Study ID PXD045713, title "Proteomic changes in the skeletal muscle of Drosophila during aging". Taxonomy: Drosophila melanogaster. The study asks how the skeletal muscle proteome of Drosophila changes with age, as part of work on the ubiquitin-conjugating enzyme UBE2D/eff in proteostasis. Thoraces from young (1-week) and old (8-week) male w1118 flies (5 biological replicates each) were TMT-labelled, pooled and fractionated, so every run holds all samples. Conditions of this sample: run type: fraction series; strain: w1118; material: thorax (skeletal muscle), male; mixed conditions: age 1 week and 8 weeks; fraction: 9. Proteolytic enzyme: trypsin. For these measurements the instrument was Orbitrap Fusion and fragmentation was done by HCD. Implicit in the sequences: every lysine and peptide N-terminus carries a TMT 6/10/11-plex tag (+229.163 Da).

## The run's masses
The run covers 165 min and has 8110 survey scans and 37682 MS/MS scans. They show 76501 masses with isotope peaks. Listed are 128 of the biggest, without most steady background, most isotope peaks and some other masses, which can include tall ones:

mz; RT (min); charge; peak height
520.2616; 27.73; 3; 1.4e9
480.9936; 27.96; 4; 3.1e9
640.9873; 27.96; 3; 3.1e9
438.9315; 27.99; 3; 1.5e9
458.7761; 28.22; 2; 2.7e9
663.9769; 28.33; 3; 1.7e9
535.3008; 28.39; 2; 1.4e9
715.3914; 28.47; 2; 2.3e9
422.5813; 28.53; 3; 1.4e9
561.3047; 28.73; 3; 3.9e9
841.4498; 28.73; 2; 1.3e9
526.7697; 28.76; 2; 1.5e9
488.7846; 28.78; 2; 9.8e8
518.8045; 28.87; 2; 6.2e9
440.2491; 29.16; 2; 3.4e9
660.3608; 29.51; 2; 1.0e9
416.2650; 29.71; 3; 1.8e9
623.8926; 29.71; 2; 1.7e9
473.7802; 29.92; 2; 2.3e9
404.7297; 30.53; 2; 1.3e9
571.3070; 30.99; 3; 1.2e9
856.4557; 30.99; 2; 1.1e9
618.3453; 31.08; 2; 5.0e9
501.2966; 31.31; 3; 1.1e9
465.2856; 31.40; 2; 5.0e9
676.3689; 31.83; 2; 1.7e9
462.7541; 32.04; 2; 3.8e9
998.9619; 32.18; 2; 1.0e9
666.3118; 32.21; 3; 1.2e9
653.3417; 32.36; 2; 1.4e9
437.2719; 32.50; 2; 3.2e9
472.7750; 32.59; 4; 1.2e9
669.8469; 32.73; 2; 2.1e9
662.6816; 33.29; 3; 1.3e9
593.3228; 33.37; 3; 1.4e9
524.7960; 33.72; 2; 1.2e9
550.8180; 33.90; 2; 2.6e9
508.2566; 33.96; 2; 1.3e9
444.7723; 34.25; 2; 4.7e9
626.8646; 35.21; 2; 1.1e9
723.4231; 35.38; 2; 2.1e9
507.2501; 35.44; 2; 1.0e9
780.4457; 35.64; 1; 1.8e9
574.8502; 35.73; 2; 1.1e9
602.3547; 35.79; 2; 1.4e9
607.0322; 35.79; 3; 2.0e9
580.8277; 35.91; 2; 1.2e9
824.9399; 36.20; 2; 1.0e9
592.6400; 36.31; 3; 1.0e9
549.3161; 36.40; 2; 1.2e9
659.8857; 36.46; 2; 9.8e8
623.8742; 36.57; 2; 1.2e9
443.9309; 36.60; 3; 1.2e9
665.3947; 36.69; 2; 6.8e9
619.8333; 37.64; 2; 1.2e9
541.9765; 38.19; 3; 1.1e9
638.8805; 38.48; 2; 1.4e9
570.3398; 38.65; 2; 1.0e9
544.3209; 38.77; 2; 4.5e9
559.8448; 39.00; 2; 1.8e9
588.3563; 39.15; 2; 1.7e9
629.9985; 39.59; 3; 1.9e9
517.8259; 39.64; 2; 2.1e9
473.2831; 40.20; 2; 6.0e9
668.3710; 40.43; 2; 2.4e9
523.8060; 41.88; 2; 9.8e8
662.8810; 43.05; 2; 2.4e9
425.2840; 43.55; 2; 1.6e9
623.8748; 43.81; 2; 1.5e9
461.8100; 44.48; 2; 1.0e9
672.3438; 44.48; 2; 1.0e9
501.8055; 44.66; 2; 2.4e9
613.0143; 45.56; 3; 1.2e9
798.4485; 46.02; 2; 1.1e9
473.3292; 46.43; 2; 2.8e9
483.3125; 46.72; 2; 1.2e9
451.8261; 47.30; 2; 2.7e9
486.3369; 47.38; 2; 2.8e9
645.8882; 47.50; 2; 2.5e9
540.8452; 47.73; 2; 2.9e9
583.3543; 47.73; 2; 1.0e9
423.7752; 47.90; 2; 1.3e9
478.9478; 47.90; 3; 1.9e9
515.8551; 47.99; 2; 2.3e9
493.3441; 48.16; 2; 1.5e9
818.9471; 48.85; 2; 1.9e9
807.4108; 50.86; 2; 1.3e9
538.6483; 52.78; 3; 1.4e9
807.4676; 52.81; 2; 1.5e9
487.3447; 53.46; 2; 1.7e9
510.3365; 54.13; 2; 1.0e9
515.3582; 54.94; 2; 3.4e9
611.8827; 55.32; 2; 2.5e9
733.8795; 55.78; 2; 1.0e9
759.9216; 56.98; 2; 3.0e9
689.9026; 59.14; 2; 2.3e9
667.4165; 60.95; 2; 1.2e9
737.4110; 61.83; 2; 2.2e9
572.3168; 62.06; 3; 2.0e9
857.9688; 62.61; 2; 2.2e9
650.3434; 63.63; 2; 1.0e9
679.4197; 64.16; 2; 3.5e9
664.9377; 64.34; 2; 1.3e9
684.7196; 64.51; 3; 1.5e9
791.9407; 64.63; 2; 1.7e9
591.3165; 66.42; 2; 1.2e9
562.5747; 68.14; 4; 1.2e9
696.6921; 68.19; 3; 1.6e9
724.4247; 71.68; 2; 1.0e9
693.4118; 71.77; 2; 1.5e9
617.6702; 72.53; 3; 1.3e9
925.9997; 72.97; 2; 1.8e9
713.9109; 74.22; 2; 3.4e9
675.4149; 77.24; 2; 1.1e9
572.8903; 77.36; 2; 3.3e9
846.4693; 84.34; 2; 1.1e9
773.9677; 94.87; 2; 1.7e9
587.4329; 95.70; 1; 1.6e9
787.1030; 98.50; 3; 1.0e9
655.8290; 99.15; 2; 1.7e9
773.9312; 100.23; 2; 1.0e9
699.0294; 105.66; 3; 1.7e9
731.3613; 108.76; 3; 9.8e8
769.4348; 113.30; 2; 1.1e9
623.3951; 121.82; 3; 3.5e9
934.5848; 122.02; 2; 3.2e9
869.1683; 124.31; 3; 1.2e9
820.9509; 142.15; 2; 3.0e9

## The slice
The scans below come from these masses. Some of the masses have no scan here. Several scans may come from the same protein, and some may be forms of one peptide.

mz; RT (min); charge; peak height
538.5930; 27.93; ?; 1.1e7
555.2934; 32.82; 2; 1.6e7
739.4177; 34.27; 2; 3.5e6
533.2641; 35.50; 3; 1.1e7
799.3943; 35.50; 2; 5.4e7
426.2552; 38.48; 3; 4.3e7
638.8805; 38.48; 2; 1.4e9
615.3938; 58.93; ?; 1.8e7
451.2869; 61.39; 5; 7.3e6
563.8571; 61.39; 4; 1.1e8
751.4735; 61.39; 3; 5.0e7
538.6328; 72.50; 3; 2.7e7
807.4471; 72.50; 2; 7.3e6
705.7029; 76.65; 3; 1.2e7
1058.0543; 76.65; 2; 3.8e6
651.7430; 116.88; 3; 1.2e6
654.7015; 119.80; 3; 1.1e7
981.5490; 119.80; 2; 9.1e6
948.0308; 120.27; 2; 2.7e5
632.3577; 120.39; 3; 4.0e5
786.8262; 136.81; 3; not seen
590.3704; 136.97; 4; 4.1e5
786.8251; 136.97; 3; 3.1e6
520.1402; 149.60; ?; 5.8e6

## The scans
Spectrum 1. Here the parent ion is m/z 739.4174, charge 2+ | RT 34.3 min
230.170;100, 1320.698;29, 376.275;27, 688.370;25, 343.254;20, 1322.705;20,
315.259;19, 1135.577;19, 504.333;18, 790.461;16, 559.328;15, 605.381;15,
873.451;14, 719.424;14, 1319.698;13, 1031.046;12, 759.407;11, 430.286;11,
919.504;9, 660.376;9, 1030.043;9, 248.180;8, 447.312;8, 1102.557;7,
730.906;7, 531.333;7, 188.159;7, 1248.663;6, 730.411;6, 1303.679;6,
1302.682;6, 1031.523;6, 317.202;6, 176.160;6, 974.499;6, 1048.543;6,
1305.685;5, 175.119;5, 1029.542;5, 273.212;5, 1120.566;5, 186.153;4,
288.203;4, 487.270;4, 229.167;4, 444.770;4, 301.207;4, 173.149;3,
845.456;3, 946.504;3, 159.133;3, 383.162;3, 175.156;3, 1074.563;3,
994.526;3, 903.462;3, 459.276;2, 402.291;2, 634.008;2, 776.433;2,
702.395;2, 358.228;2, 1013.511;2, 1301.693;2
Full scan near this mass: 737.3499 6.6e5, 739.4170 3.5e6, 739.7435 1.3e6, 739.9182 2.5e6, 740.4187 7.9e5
Candidate: LSEEANTGAK
ID confidence: confident
Also possible: none close
Identified fragments:
m/z 230.170: cleaved tag
m/z 315.259: a(1)
m/z 343.254: b(1)
m/z 376.275: y(1)
m/z 402.291: a(2)
m/z 430.286: b(2)
m/z 447.312: y(2)
m/z 504.333: y(3)
m/z 531.333: a(3)
m/z 559.328: b(3)
m/z 605.381: y(4)
m/z 660.376: a(4)
m/z 688.370: b(4)
m/z 702.395: y(5)-NH3
m/z 719.424: y(5)
m/z 730.411: prec-H2O++
m/z 730.906: prec-NH3++
m/z 759.407: b(5)
m/z 790.461: y(6)
m/z 845.456: a(6)
m/z 873.451: b(6)
m/z 919.504: y(7)
m/z 946.504: a(7)
m/z 974.499: b(7)
m/z 1013.511: b(8)-H2O
m/z 1031.523: b(8)
m/z 1048.543: y(8)
m/z 1074.563: a(9)
m/z 1102.557: b(9)
m/z 1135.577: y(9)

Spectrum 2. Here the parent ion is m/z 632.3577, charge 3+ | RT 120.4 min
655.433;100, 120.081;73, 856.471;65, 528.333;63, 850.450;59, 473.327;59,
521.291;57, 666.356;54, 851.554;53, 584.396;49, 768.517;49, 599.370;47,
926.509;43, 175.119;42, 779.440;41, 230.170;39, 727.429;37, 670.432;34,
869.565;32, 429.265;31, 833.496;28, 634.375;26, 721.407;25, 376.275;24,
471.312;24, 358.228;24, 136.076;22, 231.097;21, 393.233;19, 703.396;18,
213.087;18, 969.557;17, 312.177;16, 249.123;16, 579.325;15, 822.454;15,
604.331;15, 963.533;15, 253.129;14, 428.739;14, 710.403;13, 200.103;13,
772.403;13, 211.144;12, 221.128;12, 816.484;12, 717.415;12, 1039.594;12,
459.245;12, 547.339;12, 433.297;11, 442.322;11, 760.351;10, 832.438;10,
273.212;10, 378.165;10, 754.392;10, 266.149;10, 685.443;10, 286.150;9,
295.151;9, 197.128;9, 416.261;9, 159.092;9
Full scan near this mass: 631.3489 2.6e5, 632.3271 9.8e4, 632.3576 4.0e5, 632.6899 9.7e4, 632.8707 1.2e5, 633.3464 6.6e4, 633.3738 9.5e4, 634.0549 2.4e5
Candidate: QAVAQELFLSYLQR
ID confidence: confident
Also possible: none close
Identified fragments:
m/z 120.081: imm F
m/z 136.076: imm Y
m/z 175.119: y(1)
m/z 230.170: cleaved tag
m/z 286.150: y(2)-NH3
m/z 358.228: b(1)
m/z 416.261: y(3)
m/z 429.265: b(2)
m/z 528.333: b(3)
m/z 579.325: y(4)
m/z 599.370: b(4)
m/z 666.356: y(5)
m/z 710.403: b(5)-NH3
m/z 727.429: b(5)
m/z 779.440: y(6)
m/z 856.471: b(6)
m/z 926.509: y(7)
m/z 969.557: b(7)
m/z 1039.594: y(8)

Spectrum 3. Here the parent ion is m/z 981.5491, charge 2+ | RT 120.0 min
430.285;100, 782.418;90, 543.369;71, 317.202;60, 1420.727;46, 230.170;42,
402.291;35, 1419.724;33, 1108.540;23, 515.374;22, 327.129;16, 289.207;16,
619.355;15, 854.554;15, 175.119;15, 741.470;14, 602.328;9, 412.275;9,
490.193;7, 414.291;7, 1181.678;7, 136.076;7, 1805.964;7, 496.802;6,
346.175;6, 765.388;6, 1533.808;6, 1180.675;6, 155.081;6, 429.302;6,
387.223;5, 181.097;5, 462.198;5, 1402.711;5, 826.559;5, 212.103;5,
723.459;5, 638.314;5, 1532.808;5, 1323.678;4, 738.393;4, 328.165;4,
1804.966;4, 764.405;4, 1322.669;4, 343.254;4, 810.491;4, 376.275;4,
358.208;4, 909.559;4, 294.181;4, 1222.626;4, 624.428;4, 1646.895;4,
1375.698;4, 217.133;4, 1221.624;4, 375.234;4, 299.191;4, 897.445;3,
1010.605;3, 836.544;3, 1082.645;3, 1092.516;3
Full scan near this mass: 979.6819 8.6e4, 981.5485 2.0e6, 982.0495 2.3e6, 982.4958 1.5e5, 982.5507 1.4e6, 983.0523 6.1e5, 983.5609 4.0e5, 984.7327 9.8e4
Candidate: SLLPTLPNDYPFTVR
ID confidence: confident
Also possible: none close
Identified fragments:
m/z 136.076: imm Y
m/z 175.119: y(1)
m/z 212.103: internal PN
m/z 230.170: cleaved tag
m/z 289.207: a(1)
m/z 317.202: b(1)
m/z 327.129: internal PND
m/z 328.165: internal PFT-H2O
m/z 346.175: internal PFT
m/z 358.208: y(3)-NH3
m/z 375.234: y(3)
m/z 402.291: a(2)
m/z 412.275: b(2)-H2O
m/z 430.285: b(2)
m/z 490.193: internal PNDY
m/z 515.374: a(3)
m/z 543.369: b(3)
m/z 602.328: y(5)-NH3
m/z 619.355: y(5)
m/z 638.314: internal PTLPND
m/z 723.459: b(5)-H2O
m/z 741.470: b(5)
m/z 764.405: y(6)-H2O
m/z 765.388: y(6)-NH3
m/z 782.418: y(6)
m/z 826.559: a(6)
m/z 836.544: b(6)-H2O
m/z 854.554: b(6)
m/z 897.445: y(7)
m/z 1108.540: y(9)
m/z 1180.675: b(9)
m/z 1181.678: b(9) iso1
m/z 1221.624: y(10)
m/z 1222.626: y(10) iso1
m/z 1322.669: y(11)
m/z 1323.678: y(11) iso1
m/z 1419.724: y(12)
m/z 1420.727: y(12) iso1
m/z 1532.808: y(13)
m/z 1533.808: y(13) iso1

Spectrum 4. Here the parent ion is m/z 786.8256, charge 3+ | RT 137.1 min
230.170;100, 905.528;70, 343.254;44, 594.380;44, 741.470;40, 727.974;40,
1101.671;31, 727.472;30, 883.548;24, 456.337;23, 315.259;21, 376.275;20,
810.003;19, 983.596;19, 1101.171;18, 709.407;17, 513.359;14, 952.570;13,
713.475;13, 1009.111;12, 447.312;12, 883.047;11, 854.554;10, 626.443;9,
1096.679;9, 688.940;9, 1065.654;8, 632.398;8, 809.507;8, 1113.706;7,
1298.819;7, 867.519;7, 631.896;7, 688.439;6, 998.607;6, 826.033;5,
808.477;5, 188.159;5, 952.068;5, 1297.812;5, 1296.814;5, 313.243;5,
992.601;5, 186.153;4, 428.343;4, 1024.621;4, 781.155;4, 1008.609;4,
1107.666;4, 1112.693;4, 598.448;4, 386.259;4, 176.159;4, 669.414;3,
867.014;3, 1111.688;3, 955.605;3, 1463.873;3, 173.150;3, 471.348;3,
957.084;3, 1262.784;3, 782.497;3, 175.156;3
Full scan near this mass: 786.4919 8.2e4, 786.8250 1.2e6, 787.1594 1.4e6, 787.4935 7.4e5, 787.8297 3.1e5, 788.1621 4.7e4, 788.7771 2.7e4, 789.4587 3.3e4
Candidate: LIGLDLELKPVDFAK
ID confidence: confident
Also possible: none close
Identified fragments:
m/z 230.170: cleaved tag
m/z 315.259: a(1)
m/z 343.254: b(1)
m/z 376.275: y(1)
m/z 428.343: a(2)
m/z 447.312: y(2)
m/z 456.337: b(2)
m/z 471.348: internal LK
m/z 513.359: b(3)
m/z 594.380: y(3)
m/z 598.448: a(4)
m/z 626.443: b(4)
m/z 631.896: y(7)++
m/z 632.398: y(7)++ iso1
m/z 669.414: internal KPVD
m/z 688.439: y(8)++
m/z 688.940: y(8)++ iso1
m/z 709.407: y(4)
m/z 713.475: a(5)
m/z 727.472: b(9)++
m/z 727.974: b(9)++ iso1
m/z 741.470: b(5)
m/z 781.155: prec-NH3+++
m/z 808.477: y(5)
m/z 809.507: y(10)++
m/z 854.554: b(6)
m/z 867.014: y(11)++
m/z 867.519: y(11)++ iso1
m/z 883.047: b(12)++
m/z 905.528: y(6)
m/z 952.068: y(13)++
m/z 955.605: a(7)
m/z 983.596: b(7)
m/z 1008.609: y(14)++
m/z 1096.679: b(8)
m/z 1262.784: y(7)

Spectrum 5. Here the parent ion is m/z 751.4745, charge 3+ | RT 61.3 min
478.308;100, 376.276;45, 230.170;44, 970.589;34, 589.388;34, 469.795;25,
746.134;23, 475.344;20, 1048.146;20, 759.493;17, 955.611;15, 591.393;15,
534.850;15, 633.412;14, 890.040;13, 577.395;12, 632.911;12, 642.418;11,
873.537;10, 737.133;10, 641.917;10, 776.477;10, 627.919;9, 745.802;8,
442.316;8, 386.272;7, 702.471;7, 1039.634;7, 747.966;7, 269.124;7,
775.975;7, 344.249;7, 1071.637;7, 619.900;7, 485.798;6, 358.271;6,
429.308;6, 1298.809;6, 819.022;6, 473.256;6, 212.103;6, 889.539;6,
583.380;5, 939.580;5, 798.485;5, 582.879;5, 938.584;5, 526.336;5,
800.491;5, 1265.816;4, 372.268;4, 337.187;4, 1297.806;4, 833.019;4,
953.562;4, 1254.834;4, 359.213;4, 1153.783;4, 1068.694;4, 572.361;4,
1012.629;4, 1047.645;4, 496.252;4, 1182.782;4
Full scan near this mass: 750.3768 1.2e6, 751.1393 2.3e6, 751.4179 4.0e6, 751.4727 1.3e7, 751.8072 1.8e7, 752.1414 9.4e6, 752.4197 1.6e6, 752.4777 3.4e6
Candidate: RKPDIITPNGLNVK
ID confidence: confident
Also possible: none close
Identified fragments:
m/z 212.103: internal PN
m/z 230.170: cleaved tag
m/z 269.124: internal PNG
m/z 372.268: b(2)++
m/z 376.276: y(1)
m/z 386.272: b(1)
m/z 469.795: b(4)-NH3++
m/z 475.344: y(2)
m/z 478.308: b(4)++
m/z 485.798: y(7)++
m/z 496.252: internal PNGLN
m/z 526.336: b(5)-NH3++
m/z 534.850: b(5)++
m/z 572.361: y(3)-NH3
m/z 582.879: b(6)-NH3++
m/z 583.380: b(6)-NH3++ iso1
m/z 589.388: y(3)
m/z 591.393: b(6)++
m/z 632.911: b(7)-H2O++
m/z 633.412: b(7)-H2O++ iso1
m/z 641.917: b(7)++
m/z 642.418: b(7)++ iso1
m/z 702.471: y(4)
m/z 745.802: prec-NH3+++
m/z 759.493: y(5)
m/z 775.975: b(10)++
m/z 776.477: b(10)++ iso1
m/z 873.537: y(6)
m/z 889.539: b(12)++
m/z 938.584: b(4)-NH3
m/z 939.580: b(4)-NH3 iso1
m/z 953.562: y(7)-NH3
m/z 955.611: b(4)
m/z 970.589: y(7)
m/z 1068.694: b(5)
m/z 1071.637: y(8)
m/z 1297.806: y(10)
m/z 1298.809: y(10) iso1

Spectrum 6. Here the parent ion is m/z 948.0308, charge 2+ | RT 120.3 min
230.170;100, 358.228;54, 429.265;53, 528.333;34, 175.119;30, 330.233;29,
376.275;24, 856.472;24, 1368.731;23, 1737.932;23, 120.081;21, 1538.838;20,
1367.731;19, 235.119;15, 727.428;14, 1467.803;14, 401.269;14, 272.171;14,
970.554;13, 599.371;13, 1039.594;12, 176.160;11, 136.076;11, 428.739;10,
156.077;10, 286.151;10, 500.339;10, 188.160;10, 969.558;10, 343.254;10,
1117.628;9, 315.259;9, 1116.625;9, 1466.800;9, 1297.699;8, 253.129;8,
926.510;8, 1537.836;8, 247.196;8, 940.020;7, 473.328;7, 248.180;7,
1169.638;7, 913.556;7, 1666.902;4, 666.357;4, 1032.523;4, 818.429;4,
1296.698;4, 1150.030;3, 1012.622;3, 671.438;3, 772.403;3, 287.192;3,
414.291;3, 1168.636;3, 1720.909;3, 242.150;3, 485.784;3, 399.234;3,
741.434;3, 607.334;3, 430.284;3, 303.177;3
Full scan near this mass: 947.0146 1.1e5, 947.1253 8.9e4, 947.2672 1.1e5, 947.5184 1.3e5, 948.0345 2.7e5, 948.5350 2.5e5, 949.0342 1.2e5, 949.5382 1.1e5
Same neutral mass as scan 2, in a different charge state and at about the same time. Recurring here: scan 2's b(4), b(5), b(6), b(7), y(1), y(5), y(7) and y(8).
Candidate: QAVAQELFLSYLQR
ID confidence: confident
Also possible: none close
Identified fragments:
m/z 120.081: imm F
m/z 136.076: imm Y
m/z 175.119: y(1)
m/z 230.170: cleaved tag
m/z 242.150: internal LQ
m/z 286.151: y(2)-NH3
m/z 303.177: y(2)
m/z 330.233: a(1)
m/z 358.228: b(1)
m/z 399.234: y(3)-NH3
m/z 401.269: a(2)
m/z 429.265: b(2)
m/z 500.339: a(3)
m/z 528.333: b(3)
m/z 599.371: b(4)
m/z 666.357: y(5)
m/z 727.428: b(5)
m/z 856.472: b(6)
m/z 926.510: y(7)
m/z 969.558: b(7)
m/z 1039.594: y(8)
m/z 1116.625: b(8)
m/z 1117.628: b(8) iso1
m/z 1168.636: y(9)
m/z 1296.698: y(10)
m/z 1367.731: y(11)
m/z 1368.731: y(11) iso1
m/z 1466.800: y(12)
m/z 1467.803: y(12) iso1
m/z 1537.836: y(13)

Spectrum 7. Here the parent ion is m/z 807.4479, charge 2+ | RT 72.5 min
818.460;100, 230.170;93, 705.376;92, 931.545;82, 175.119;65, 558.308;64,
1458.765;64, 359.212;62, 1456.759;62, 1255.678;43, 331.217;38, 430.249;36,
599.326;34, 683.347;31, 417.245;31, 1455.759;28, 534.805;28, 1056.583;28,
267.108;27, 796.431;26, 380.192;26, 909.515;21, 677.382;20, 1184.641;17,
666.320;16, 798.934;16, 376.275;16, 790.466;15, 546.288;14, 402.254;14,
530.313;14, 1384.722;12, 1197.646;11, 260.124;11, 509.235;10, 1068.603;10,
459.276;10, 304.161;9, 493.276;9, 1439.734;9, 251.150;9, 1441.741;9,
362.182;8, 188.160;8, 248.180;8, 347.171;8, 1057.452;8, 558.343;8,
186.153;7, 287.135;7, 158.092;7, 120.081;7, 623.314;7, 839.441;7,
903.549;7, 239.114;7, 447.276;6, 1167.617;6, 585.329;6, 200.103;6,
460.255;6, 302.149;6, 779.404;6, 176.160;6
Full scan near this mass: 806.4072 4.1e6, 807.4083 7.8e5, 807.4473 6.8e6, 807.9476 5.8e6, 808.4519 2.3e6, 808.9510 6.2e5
Candidate: EAQFIIHEIER
ID confidence: confident
Also possible: none close
Identified fragments:
m/z 120.081: imm F
m/z 158.092: y(1)-NH3
m/z 175.119: y(1)
m/z 200.103: internal AQ
m/z 230.170: cleaved tag
m/z 239.114: internal HE-CO
m/z 251.150: internal IH
m/z 267.108: internal HE
m/z 287.135: y(2)-NH3
m/z 304.161: y(2)
m/z 331.217: a(1)
m/z 347.171: internal AQF
m/z 359.212: b(1)
m/z 362.182: internal IHE-H2O
m/z 380.192: internal IHE
m/z 402.254: a(2)
m/z 417.245: y(3)
m/z 430.249: b(2)
m/z 460.255: internal AQFI
m/z 493.276: internal IIHE
m/z 509.235: internal HEIE
m/z 530.313: a(3)
m/z 534.805: b(7)++
m/z 546.288: y(4)
m/z 558.308: b(3)
m/z 599.326: b(8)++
m/z 666.320: y(5)-NH3
m/z 677.382: a(4)
m/z 683.347: y(5)
m/z 705.376: b(4)
m/z 779.404: y(6)-NH3
m/z 790.466: a(5)
m/z 796.431: y(6)
m/z 798.934: prec-NH3++
m/z 818.460: b(5)
m/z 903.549: a(6)
m/z 909.515: y(7)
m/z 931.545: b(6)
m/z 1056.583: y(8)
m/z 1068.603: b(7)
m/z 1167.617: y(9)-NH3
m/z 1184.641: y(9)
m/z 1197.646: b(8)
m/z 1255.678: y(10)

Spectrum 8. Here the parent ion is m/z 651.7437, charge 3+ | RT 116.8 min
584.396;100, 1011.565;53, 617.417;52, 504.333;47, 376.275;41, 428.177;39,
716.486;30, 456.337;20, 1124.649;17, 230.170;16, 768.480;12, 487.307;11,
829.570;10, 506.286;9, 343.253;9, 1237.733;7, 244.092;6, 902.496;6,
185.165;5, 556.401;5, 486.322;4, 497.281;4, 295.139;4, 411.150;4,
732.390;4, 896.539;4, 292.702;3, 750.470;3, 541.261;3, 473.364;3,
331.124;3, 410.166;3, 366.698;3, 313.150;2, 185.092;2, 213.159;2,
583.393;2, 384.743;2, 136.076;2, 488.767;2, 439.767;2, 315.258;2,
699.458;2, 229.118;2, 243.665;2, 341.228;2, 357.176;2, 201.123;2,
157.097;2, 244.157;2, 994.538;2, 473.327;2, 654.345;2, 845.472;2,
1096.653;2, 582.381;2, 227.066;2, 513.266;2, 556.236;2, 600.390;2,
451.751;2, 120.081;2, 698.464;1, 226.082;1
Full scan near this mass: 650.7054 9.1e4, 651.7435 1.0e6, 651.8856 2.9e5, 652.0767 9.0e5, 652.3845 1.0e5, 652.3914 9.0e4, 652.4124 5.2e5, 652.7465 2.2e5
Candidate: LLQPSQDLLVLQK
ID confidence: confident
Also possible: none close
Identified fragments:
m/z 157.097: internal PS-CO
m/z 185.092: internal PS
m/z 185.165: internal LV-CO
m/z 201.123: internal DL-CO
m/z 213.159: internal LV
m/z 229.118: internal DL
m/z 230.170: cleaved tag
m/z 244.092: internal QD
m/z 244.157: y(2)-NH3++
m/z 295.139: internal QPS-H2O
m/z 313.150: internal QPS
m/z 315.258: a(1)
m/z 331.124: internal SQD
m/z 343.253: b(1)
m/z 357.176: internal QDL
m/z 376.275: y(1)
m/z 428.177: internal PSQD
m/z 456.337: b(2)
m/z 486.322: y(2)-H2O
m/z 487.307: y(2)-NH3
m/z 504.333: y(2)
m/z 541.261: internal PSQDL
m/z 556.401: a(3)
m/z 584.396: b(3)
m/z 600.390: y(3)-NH3
m/z 617.417: y(3)
m/z 654.345: internal PSQDLL
m/z 699.458: y(4)-NH3
m/z 716.486: y(4)
m/z 750.470: b(5)-H2O
m/z 768.480: b(5)
m/z 829.570: y(5)
m/z 896.539: b(6)
m/z 994.538: b(7)-NH3
m/z 1011.565: b(7)
m/z 1096.653: a(8)
m/z 1124.649: b(8)
m/z 1237.733: b(9)

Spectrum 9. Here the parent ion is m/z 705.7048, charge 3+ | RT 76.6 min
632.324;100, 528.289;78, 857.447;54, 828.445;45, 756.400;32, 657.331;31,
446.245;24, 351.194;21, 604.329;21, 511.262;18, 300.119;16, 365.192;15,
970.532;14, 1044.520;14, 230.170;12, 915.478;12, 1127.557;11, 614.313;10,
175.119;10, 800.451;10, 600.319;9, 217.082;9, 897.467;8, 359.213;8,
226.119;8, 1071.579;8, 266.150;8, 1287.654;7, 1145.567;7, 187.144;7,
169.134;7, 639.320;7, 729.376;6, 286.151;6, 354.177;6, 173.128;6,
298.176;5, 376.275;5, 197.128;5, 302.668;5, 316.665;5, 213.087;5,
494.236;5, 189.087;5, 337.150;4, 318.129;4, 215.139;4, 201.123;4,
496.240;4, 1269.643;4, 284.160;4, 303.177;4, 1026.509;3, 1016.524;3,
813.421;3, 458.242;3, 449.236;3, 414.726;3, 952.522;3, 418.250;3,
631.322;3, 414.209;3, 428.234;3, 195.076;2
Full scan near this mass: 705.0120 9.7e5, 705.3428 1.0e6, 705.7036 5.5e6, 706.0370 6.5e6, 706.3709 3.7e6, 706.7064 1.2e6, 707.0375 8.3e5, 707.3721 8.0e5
Candidate: ESWPVSETLTVEPQQR
ID confidence: confident
Also possible: none close
Identified fragments:
m/z 169.134: internal PV-CO
m/z 173.128: internal TV-CO
m/z 175.119: y(1)
m/z 187.144: internal TL-CO
m/z 189.087: internal SE-CO
m/z 197.128: internal PV
m/z 201.123: internal TV
m/z 215.139: internal TL
m/z 217.082: internal SE
m/z 226.119: internal PQ
m/z 230.170: cleaved tag
m/z 266.150: internal PVS-H2O
m/z 284.160: internal PVS
m/z 286.151: y(2)-NH3
m/z 300.119: internal SET-H2O
m/z 303.177: y(2)
m/z 318.129: internal SET
m/z 354.177: internal PQQ
m/z 359.213: b(1)
m/z 414.209: y(3)-NH3
m/z 418.250: a(2)
m/z 428.234: b(2)-H2O
m/z 446.245: b(2)
m/z 511.262: y(4)-NH3
m/z 528.289: y(4)
m/z 604.329: a(3)
m/z 614.313: b(3)-H2O
m/z 632.324: b(3)
m/z 639.320: y(5)-H2O
m/z 657.331: y(5)
m/z 729.376: b(4)
m/z 756.400: y(6)
m/z 800.451: a(5)
m/z 828.445: b(5)
m/z 857.447: y(7)
m/z 897.467: b(6)-H2O
m/z 915.478: b(6)
m/z 952.522: y(8)-H2O
m/z 970.532: y(8)
m/z 1016.524: a(7)
m/z 1026.509: b(7)-H2O
m/z 1044.520: b(7)
m/z 1071.579: y(9)
m/z 1127.557: b(8)-H2O
m/z 1145.567: b(8)
m/z 1269.643: y(11)-H2O
m/z 1287.654: y(11)

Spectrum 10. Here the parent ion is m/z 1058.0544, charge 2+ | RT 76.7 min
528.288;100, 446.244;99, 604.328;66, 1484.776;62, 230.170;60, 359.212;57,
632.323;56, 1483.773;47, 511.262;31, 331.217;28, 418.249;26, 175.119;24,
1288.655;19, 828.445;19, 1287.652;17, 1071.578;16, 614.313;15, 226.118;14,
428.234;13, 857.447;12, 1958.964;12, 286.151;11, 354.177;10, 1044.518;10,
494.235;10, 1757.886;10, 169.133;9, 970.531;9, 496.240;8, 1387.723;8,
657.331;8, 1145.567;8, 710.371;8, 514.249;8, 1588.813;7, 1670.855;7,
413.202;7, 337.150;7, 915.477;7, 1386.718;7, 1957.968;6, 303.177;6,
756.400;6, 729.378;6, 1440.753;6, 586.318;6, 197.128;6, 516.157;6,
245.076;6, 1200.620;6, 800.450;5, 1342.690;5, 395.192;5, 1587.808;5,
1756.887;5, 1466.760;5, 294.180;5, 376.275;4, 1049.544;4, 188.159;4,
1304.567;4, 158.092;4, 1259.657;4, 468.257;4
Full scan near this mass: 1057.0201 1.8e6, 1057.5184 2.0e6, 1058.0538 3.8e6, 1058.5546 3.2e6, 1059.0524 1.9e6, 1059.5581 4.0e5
Same neutral mass as scan 9, at another charge and at about the same time. Shared peaks include that scan's y(2), y(4), y(5), y(6), y(7), y(8), y(9) and y(11).
Candidate: ESWPVSETLTVEPQQR
ID confidence: confident
Also possible: none close
Identified fragments:
m/z 158.092: y(1)-NH3
m/z 169.133: internal PV-CO
m/z 175.119: y(1)
m/z 197.128: internal PV
m/z 226.118: internal PQ
m/z 230.170: cleaved tag
m/z 286.151: y(2)-NH3
m/z 303.177: y(2)
m/z 331.217: a(1)
m/z 354.177: internal PQQ
m/z 359.212: b(1)
m/z 413.202: internal PVSE
m/z 418.249: a(2)
m/z 428.234: b(2)-H2O
m/z 446.244: b(2)
m/z 511.262: y(4)-NH3
m/z 514.249: internal PVSET
m/z 528.288: y(4)
m/z 604.328: a(3)
m/z 614.313: b(3)-H2O
m/z 632.323: b(3)
m/z 657.331: y(5)
m/z 729.378: b(4)
m/z 756.400: y(6)
m/z 800.450: a(5)
m/z 828.445: b(5)
m/z 857.447: y(7)
m/z 915.477: b(6)
m/z 970.531: y(8)
m/z 1044.518: b(7)
m/z 1049.544: prec-NH3++
m/z 1071.578: y(9)
m/z 1145.567: b(8)
m/z 1200.620: y(10)
m/z 1287.652: y(11)
m/z 1288.655: y(11) iso1
m/z 1386.718: y(12)
m/z 1387.723: y(12) iso1
m/z 1440.753: b(11)-H2O
m/z 1466.760: y(13)-NH3
m/z 1483.773: y(13)
m/z 1484.776: y(13) iso1
m/z 1587.808: b(12)
m/z 1588.813: b(12) iso1
m/z 1756.887: y(15)
m/z 1757.886: y(15) iso1

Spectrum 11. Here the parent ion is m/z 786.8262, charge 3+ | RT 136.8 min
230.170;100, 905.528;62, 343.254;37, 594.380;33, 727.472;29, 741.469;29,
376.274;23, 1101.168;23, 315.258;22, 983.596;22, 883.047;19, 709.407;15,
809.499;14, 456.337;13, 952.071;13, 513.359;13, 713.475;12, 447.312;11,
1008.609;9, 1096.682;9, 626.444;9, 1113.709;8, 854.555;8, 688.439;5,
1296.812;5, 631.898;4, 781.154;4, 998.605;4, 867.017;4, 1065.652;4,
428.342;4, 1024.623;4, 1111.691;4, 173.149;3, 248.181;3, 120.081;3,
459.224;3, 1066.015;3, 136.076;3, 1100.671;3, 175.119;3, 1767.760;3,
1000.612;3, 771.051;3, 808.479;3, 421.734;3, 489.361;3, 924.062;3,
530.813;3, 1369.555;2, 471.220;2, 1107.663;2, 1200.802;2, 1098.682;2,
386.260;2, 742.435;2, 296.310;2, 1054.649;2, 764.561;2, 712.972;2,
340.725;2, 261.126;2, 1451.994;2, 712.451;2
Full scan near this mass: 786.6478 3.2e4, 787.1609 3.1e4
The same precursor as scan 4 and at about the same time. Shared peaks include scan 4's y(5), y(6), y(7)++, y(8)++, y(10)++, y(11)++, y(13)++ and y(14)++.
Candidate: LIGLDLELKPVDFAK
ID confidence: confident
Also possible: none close
Identified fragments:
m/z 120.081: imm F
m/z 230.170: cleaved tag
m/z 315.258: a(1)
m/z 343.254: b(1)
m/z 376.274: y(1)
m/z 428.342: a(2)
m/z 447.312: y(2)
m/z 456.337: b(2)
m/z 459.224: internal PVDF
m/z 513.359: b(3)
m/z 594.380: y(3)
m/z 626.444: b(4)
m/z 631.898: y(7)++
m/z 688.439: y(8)++
m/z 709.407: y(4)
m/z 713.475: a(5)
m/z 727.472: b(9)++
m/z 741.469: b(5)
m/z 781.154: prec-NH3+++
m/z 808.479: y(5)
m/z 809.499: y(10)++
m/z 854.555: b(6)
m/z 867.017: y(11)++
m/z 883.047: b(12)++
m/z 905.528: y(6)
m/z 952.071: y(13)++
m/z 983.596: b(7)
m/z 1008.609: y(14)++
m/z 1096.682: b(8)

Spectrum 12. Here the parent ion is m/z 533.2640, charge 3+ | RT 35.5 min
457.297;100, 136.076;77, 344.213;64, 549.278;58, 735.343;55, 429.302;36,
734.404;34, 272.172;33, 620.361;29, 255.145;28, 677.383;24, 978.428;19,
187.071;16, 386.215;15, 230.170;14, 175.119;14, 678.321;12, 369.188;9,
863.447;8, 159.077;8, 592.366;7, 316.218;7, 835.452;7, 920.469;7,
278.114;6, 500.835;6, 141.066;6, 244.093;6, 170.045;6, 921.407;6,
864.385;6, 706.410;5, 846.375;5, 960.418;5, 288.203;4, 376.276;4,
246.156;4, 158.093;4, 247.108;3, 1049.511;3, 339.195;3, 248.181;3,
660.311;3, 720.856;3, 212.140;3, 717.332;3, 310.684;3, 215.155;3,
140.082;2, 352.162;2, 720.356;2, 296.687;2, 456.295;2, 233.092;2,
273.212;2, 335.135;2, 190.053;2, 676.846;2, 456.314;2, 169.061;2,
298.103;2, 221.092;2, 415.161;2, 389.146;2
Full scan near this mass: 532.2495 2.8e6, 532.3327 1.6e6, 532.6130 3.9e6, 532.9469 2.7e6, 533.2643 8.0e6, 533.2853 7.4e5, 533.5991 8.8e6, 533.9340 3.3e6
Candidate: NIYGGEGEYNPR
ID confidence: confident
Also possible: none close
Identified fragments:
m/z 136.076: imm Y
m/z 158.093: y(1)-NH3
m/z 159.077: internal GE-CO
m/z 169.061: internal GE-H2O
m/z 175.119: y(1)
m/z 187.071: internal GE
m/z 221.092: internal YG
m/z 230.170: cleaved tag
m/z 244.093: internal GGE
m/z 255.145: y(2)-NH3
m/z 272.172: y(2)
m/z 278.114: internal YN
m/z 316.218: a(1)
m/z 344.213: b(1)
m/z 369.188: y(3)-NH3
m/z 386.215: y(3)
m/z 429.302: a(2)
m/z 457.297: b(2)
m/z 549.278: y(4)
m/z 592.366: a(3)
m/z 620.361: b(3)
m/z 660.311: y(5)-H2O
m/z 677.383: b(4)
m/z 678.321: y(5)
m/z 706.410: a(5)
m/z 717.332: y(6)-H2O
m/z 734.404: b(5)
m/z 735.343: y(6)
m/z 835.452: a(6)
m/z 846.375: y(7)-H2O
m/z 863.447: b(6)
m/z 864.385: y(7)
m/z 920.469: b(7)
m/z 921.407: y(8)
m/z 960.418: y(9)-H2O
m/z 978.428: y(9)
m/z 1049.511: b(8)

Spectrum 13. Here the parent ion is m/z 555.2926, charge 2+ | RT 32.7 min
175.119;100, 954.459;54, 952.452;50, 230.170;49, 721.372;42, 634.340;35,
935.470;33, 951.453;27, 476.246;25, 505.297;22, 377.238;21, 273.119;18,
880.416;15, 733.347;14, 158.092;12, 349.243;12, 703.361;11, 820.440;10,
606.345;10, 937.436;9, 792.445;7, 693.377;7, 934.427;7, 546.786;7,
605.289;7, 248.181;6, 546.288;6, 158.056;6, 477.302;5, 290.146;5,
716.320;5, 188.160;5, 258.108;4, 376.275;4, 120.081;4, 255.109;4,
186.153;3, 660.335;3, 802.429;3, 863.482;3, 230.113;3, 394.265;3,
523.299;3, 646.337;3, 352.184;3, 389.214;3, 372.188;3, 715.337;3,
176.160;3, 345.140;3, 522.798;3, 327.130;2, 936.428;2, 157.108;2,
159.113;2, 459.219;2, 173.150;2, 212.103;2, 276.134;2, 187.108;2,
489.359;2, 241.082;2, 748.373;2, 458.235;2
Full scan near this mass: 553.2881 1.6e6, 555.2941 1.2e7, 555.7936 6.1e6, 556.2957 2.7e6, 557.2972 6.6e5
Candidate: FQESVDR
ID confidence: confident
Also possible: none close
Identified fragments:
m/z 120.081: imm F
m/z 157.108: y(1)-H2O
m/z 158.092: y(1)-NH3
m/z 159.113: internal SV-CO
m/z 175.119: y(1)
m/z 187.108: internal SV
m/z 230.113: y(4)-NH3++
m/z 230.170: cleaved tag
m/z 258.108: internal QE
m/z 273.119: y(2)-NH3
m/z 290.146: y(2)
m/z 327.130: internal QES-H2O
m/z 345.140: internal QES
m/z 349.243: a(1)
m/z 372.188: y(3)-NH3
m/z 377.238: b(1)
m/z 389.214: y(3)
m/z 458.235: y(4)-H2O
m/z 459.219: y(4)-NH3
m/z 476.246: y(4)
m/z 477.302: a(2)
m/z 505.297: b(2)
m/z 546.288: prec-H2O++
m/z 546.786: prec-H2O++ iso1
m/z 605.289: y(5)
m/z 606.345: a(3)
m/z 634.340: b(3)
m/z 693.377: a(4)
m/z 703.361: b(4)-H2O
m/z 715.337: y(6)-H2O
m/z 716.320: y(6)-NH3
m/z 721.372: b(4)
m/z 733.347: y(6)
m/z 792.445: a(5)
m/z 802.429: b(5)-H2O
m/z 820.440: b(5)
m/z 935.470: b(6)

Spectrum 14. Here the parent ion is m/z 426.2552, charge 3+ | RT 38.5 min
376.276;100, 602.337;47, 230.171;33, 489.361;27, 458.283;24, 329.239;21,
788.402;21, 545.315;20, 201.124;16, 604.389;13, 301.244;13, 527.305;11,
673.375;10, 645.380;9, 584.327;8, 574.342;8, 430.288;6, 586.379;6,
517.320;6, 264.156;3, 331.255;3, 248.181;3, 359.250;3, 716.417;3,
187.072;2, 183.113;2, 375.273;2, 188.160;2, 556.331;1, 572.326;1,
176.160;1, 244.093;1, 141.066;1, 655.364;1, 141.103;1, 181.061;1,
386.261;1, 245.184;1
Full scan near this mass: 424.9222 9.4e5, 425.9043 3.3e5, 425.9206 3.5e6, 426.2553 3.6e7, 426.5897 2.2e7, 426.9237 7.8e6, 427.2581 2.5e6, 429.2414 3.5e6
Candidate: VESGADLK
ID confidence: confident
Also possible: none close
Identified fragments:
m/z 187.072: internal AD
m/z 230.171: cleaved tag
m/z 244.093: internal GAD
m/z 245.184: y(2)++
m/z 301.244: a(1)
m/z 329.239: b(1)
m/z 359.250: y(1)-NH3
m/z 376.276: y(1)
m/z 430.288: a(2)
m/z 458.283: b(2)
m/z 489.361: y(2)
m/z 517.320: a(3)
m/z 527.305: b(3)-H2O
m/z 545.315: b(3)
m/z 574.342: a(4)
m/z 584.327: b(4)-H2O
m/z 586.379: y(3)-H2O
m/z 602.337: b(4)
m/z 604.389: y(3)
m/z 645.380: a(5)
m/z 655.364: b(5)-H2O
m/z 673.375: b(5)
m/z 788.402: b(6)

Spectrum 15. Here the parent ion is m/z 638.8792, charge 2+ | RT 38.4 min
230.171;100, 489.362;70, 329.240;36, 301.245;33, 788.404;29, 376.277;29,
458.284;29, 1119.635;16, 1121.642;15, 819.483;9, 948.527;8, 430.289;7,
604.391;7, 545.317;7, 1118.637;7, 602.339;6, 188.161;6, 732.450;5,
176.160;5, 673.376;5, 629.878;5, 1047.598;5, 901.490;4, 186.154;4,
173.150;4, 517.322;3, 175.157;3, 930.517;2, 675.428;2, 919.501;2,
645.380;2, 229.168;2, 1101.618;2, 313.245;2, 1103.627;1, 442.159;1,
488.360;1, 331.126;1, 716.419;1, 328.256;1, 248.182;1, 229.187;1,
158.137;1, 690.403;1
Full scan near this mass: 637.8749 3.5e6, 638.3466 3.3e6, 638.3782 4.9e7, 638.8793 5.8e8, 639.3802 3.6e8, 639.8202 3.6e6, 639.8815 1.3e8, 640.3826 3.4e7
The same neutral mass as scan 14, at another charge and at about the same time. Shared peaks include scan 14's b(2), b(3), b(4), b(5), b(6), y(1), y(2) and y(3).
Candidate: VESGADLK
ID confidence: confident
Also possible: none close
Identified fragments:
m/z 230.171: cleaved tag
m/z 301.245: a(1)
m/z 329.240: b(1)
m/z 331.126: internal SGAD
m/z 376.277: y(1)
m/z 430.289: a(2)
m/z 458.284: b(2)
m/z 489.362: y(2)
m/z 517.322: a(3)
m/z 545.317: b(3)
m/z 602.339: b(4)
m/z 604.391: y(3)
m/z 629.878: prec-H2O++
m/z 645.380: a(5)
m/z 673.376: b(5)
m/z 675.428: y(4)
m/z 732.450: y(5)
m/z 788.404: b(6)
m/z 819.483: y(6)
m/z 901.490: b(7)
m/z 930.517: y(7)-H2O
m/z 948.527: y(7)

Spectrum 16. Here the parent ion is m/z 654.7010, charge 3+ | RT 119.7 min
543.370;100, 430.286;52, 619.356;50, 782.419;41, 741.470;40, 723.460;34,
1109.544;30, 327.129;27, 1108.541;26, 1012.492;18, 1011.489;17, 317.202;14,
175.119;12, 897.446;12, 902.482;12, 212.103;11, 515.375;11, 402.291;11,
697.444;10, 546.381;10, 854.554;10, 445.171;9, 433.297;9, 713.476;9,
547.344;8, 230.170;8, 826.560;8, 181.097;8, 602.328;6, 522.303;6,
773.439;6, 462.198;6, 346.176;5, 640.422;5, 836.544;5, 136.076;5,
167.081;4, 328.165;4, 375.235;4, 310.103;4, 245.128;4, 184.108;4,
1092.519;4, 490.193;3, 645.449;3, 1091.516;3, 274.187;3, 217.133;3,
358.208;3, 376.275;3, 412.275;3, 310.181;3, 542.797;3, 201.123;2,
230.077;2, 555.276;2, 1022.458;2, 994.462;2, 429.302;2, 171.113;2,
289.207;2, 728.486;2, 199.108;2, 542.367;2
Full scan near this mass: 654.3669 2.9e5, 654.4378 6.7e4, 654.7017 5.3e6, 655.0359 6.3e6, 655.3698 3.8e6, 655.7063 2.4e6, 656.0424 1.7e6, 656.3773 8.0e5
Same neutral mass as scan 3, in a different charge state and at about the same time. The peaks in common include scan 3's b(5), b(6), y(1), y(3), y(5), y(6), y(7) and y(9).
Candidate: SLLPTLPNDYPFTVR
ID confidence: confident
Also possible: none close
Identified fragments:
m/z 136.076: imm Y
m/z 171.113: internal PT-CO
m/z 175.119: y(1)
m/z 181.097: internal PT-H2O
m/z 184.108: internal PN-CO
m/z 199.108: internal PT
m/z 201.123: internal TV
m/z 212.103: internal PN
m/z 217.133: internal PF-CO
m/z 230.077: internal ND
m/z 230.170: cleaved tag
m/z 245.128: internal PF
m/z 274.187: y(2)
m/z 289.207: a(1)
m/z 310.181: y(5)++
m/z 317.202: b(1)
m/z 327.129: internal PND
m/z 328.165: internal PFT-H2O
m/z 346.176: internal PFT
m/z 358.208: y(3)-NH3
m/z 375.235: y(3)
m/z 402.291: a(2)
m/z 412.275: b(2)-H2O
m/z 430.286: b(2)
m/z 490.193: internal PNDY
m/z 515.375: a(3)
m/z 522.303: y(4)
m/z 543.370: b(3)
m/z 602.328: y(5)-NH3
m/z 619.356: y(5)
m/z 640.422: b(4)
m/z 713.476: a(5)
m/z 723.460: b(5)-H2O
m/z 741.470: b(5)
m/z 782.419: y(6)
m/z 826.560: a(6)
m/z 836.544: b(6)-H2O
m/z 854.554: b(6)
m/z 897.446: y(7)
m/z 994.462: y(8)-NH3
m/z 1011.489: y(8)
m/z 1012.492: y(8) iso1
m/z 1091.516: y(9)-NH3
m/z 1092.519: y(9)-NH3 iso1
m/z 1108.541: y(9)
m/z 1109.544: y(9) iso1

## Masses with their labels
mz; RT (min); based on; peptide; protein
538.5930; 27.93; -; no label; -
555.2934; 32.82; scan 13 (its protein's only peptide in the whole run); FQESVDR; v (rests on one peptide)
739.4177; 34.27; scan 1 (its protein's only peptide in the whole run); LSEEANTGAK; Golgin84 (rests on one peptide)
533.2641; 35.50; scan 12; NIYGGEGEYNPR; GstE13
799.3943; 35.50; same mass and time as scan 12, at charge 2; NIYGGEGEYNPR; GstE13
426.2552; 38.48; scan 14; VESGADLK; Glys
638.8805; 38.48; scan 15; VESGADLK; Glys
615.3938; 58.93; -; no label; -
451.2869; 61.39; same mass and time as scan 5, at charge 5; RKPDIITPNGLNVK; Glys
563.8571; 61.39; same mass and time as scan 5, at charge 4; RKPDIITPNGLNVK; Glys
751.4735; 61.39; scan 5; RKPDIITPNGLNVK; Glys
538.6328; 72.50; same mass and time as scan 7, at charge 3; EAQFIIHEIER; PNPase
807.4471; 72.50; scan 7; EAQFIIHEIER; PNPase
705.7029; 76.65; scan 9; ESWPVSETLTVEPQQR; PNPase
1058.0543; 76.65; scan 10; ESWPVSETLTVEPQQR; PNPase
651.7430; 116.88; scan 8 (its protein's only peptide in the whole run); LLQPSQDLLVLQK; Nipped-B (rests on one peptide)
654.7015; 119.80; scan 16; SLLPTLPNDYPFTVR; PNPase
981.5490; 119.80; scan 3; SLLPTLPNDYPFTVR; PNPase
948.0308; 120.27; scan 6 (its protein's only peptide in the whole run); QAVAQELFLSYLQR; RE25285p (Q7KTB0) (rests on one peptide)
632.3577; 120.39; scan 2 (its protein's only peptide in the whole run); QAVAQELFLSYLQR; RE25285p (Q7KTB0) (rests on one peptide)
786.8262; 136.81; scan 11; LIGLDLELKPVDFAK; GstE13
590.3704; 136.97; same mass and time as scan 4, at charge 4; LIGLDLELKPVDFAK; GstE13
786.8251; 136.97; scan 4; LIGLDLELKPVDFAK; GstE13
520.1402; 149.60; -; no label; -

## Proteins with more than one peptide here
- Scans 3, 7, 9, 10 and 16: 3 peptides of polyribonucleotide nucleotidyltransferase (PNPase, Q5U1D1). These scans cover residues 248-258, 455-469 and 601-616 of its 771 residues.
- Scans 4, 11 and 12: 2 peptides of Glutathione S transferase E13, isoform A (GstE13, Q7JVI6). These scans cover residues 24-38 and 119-130 of its 226 residues.
- Scans 5, 14 and 15: 2 peptides of Glycogen [starch] synthase (Glys, Q9VFC8). These scans cover residues 28-35 and 303-316 of its 709 residues.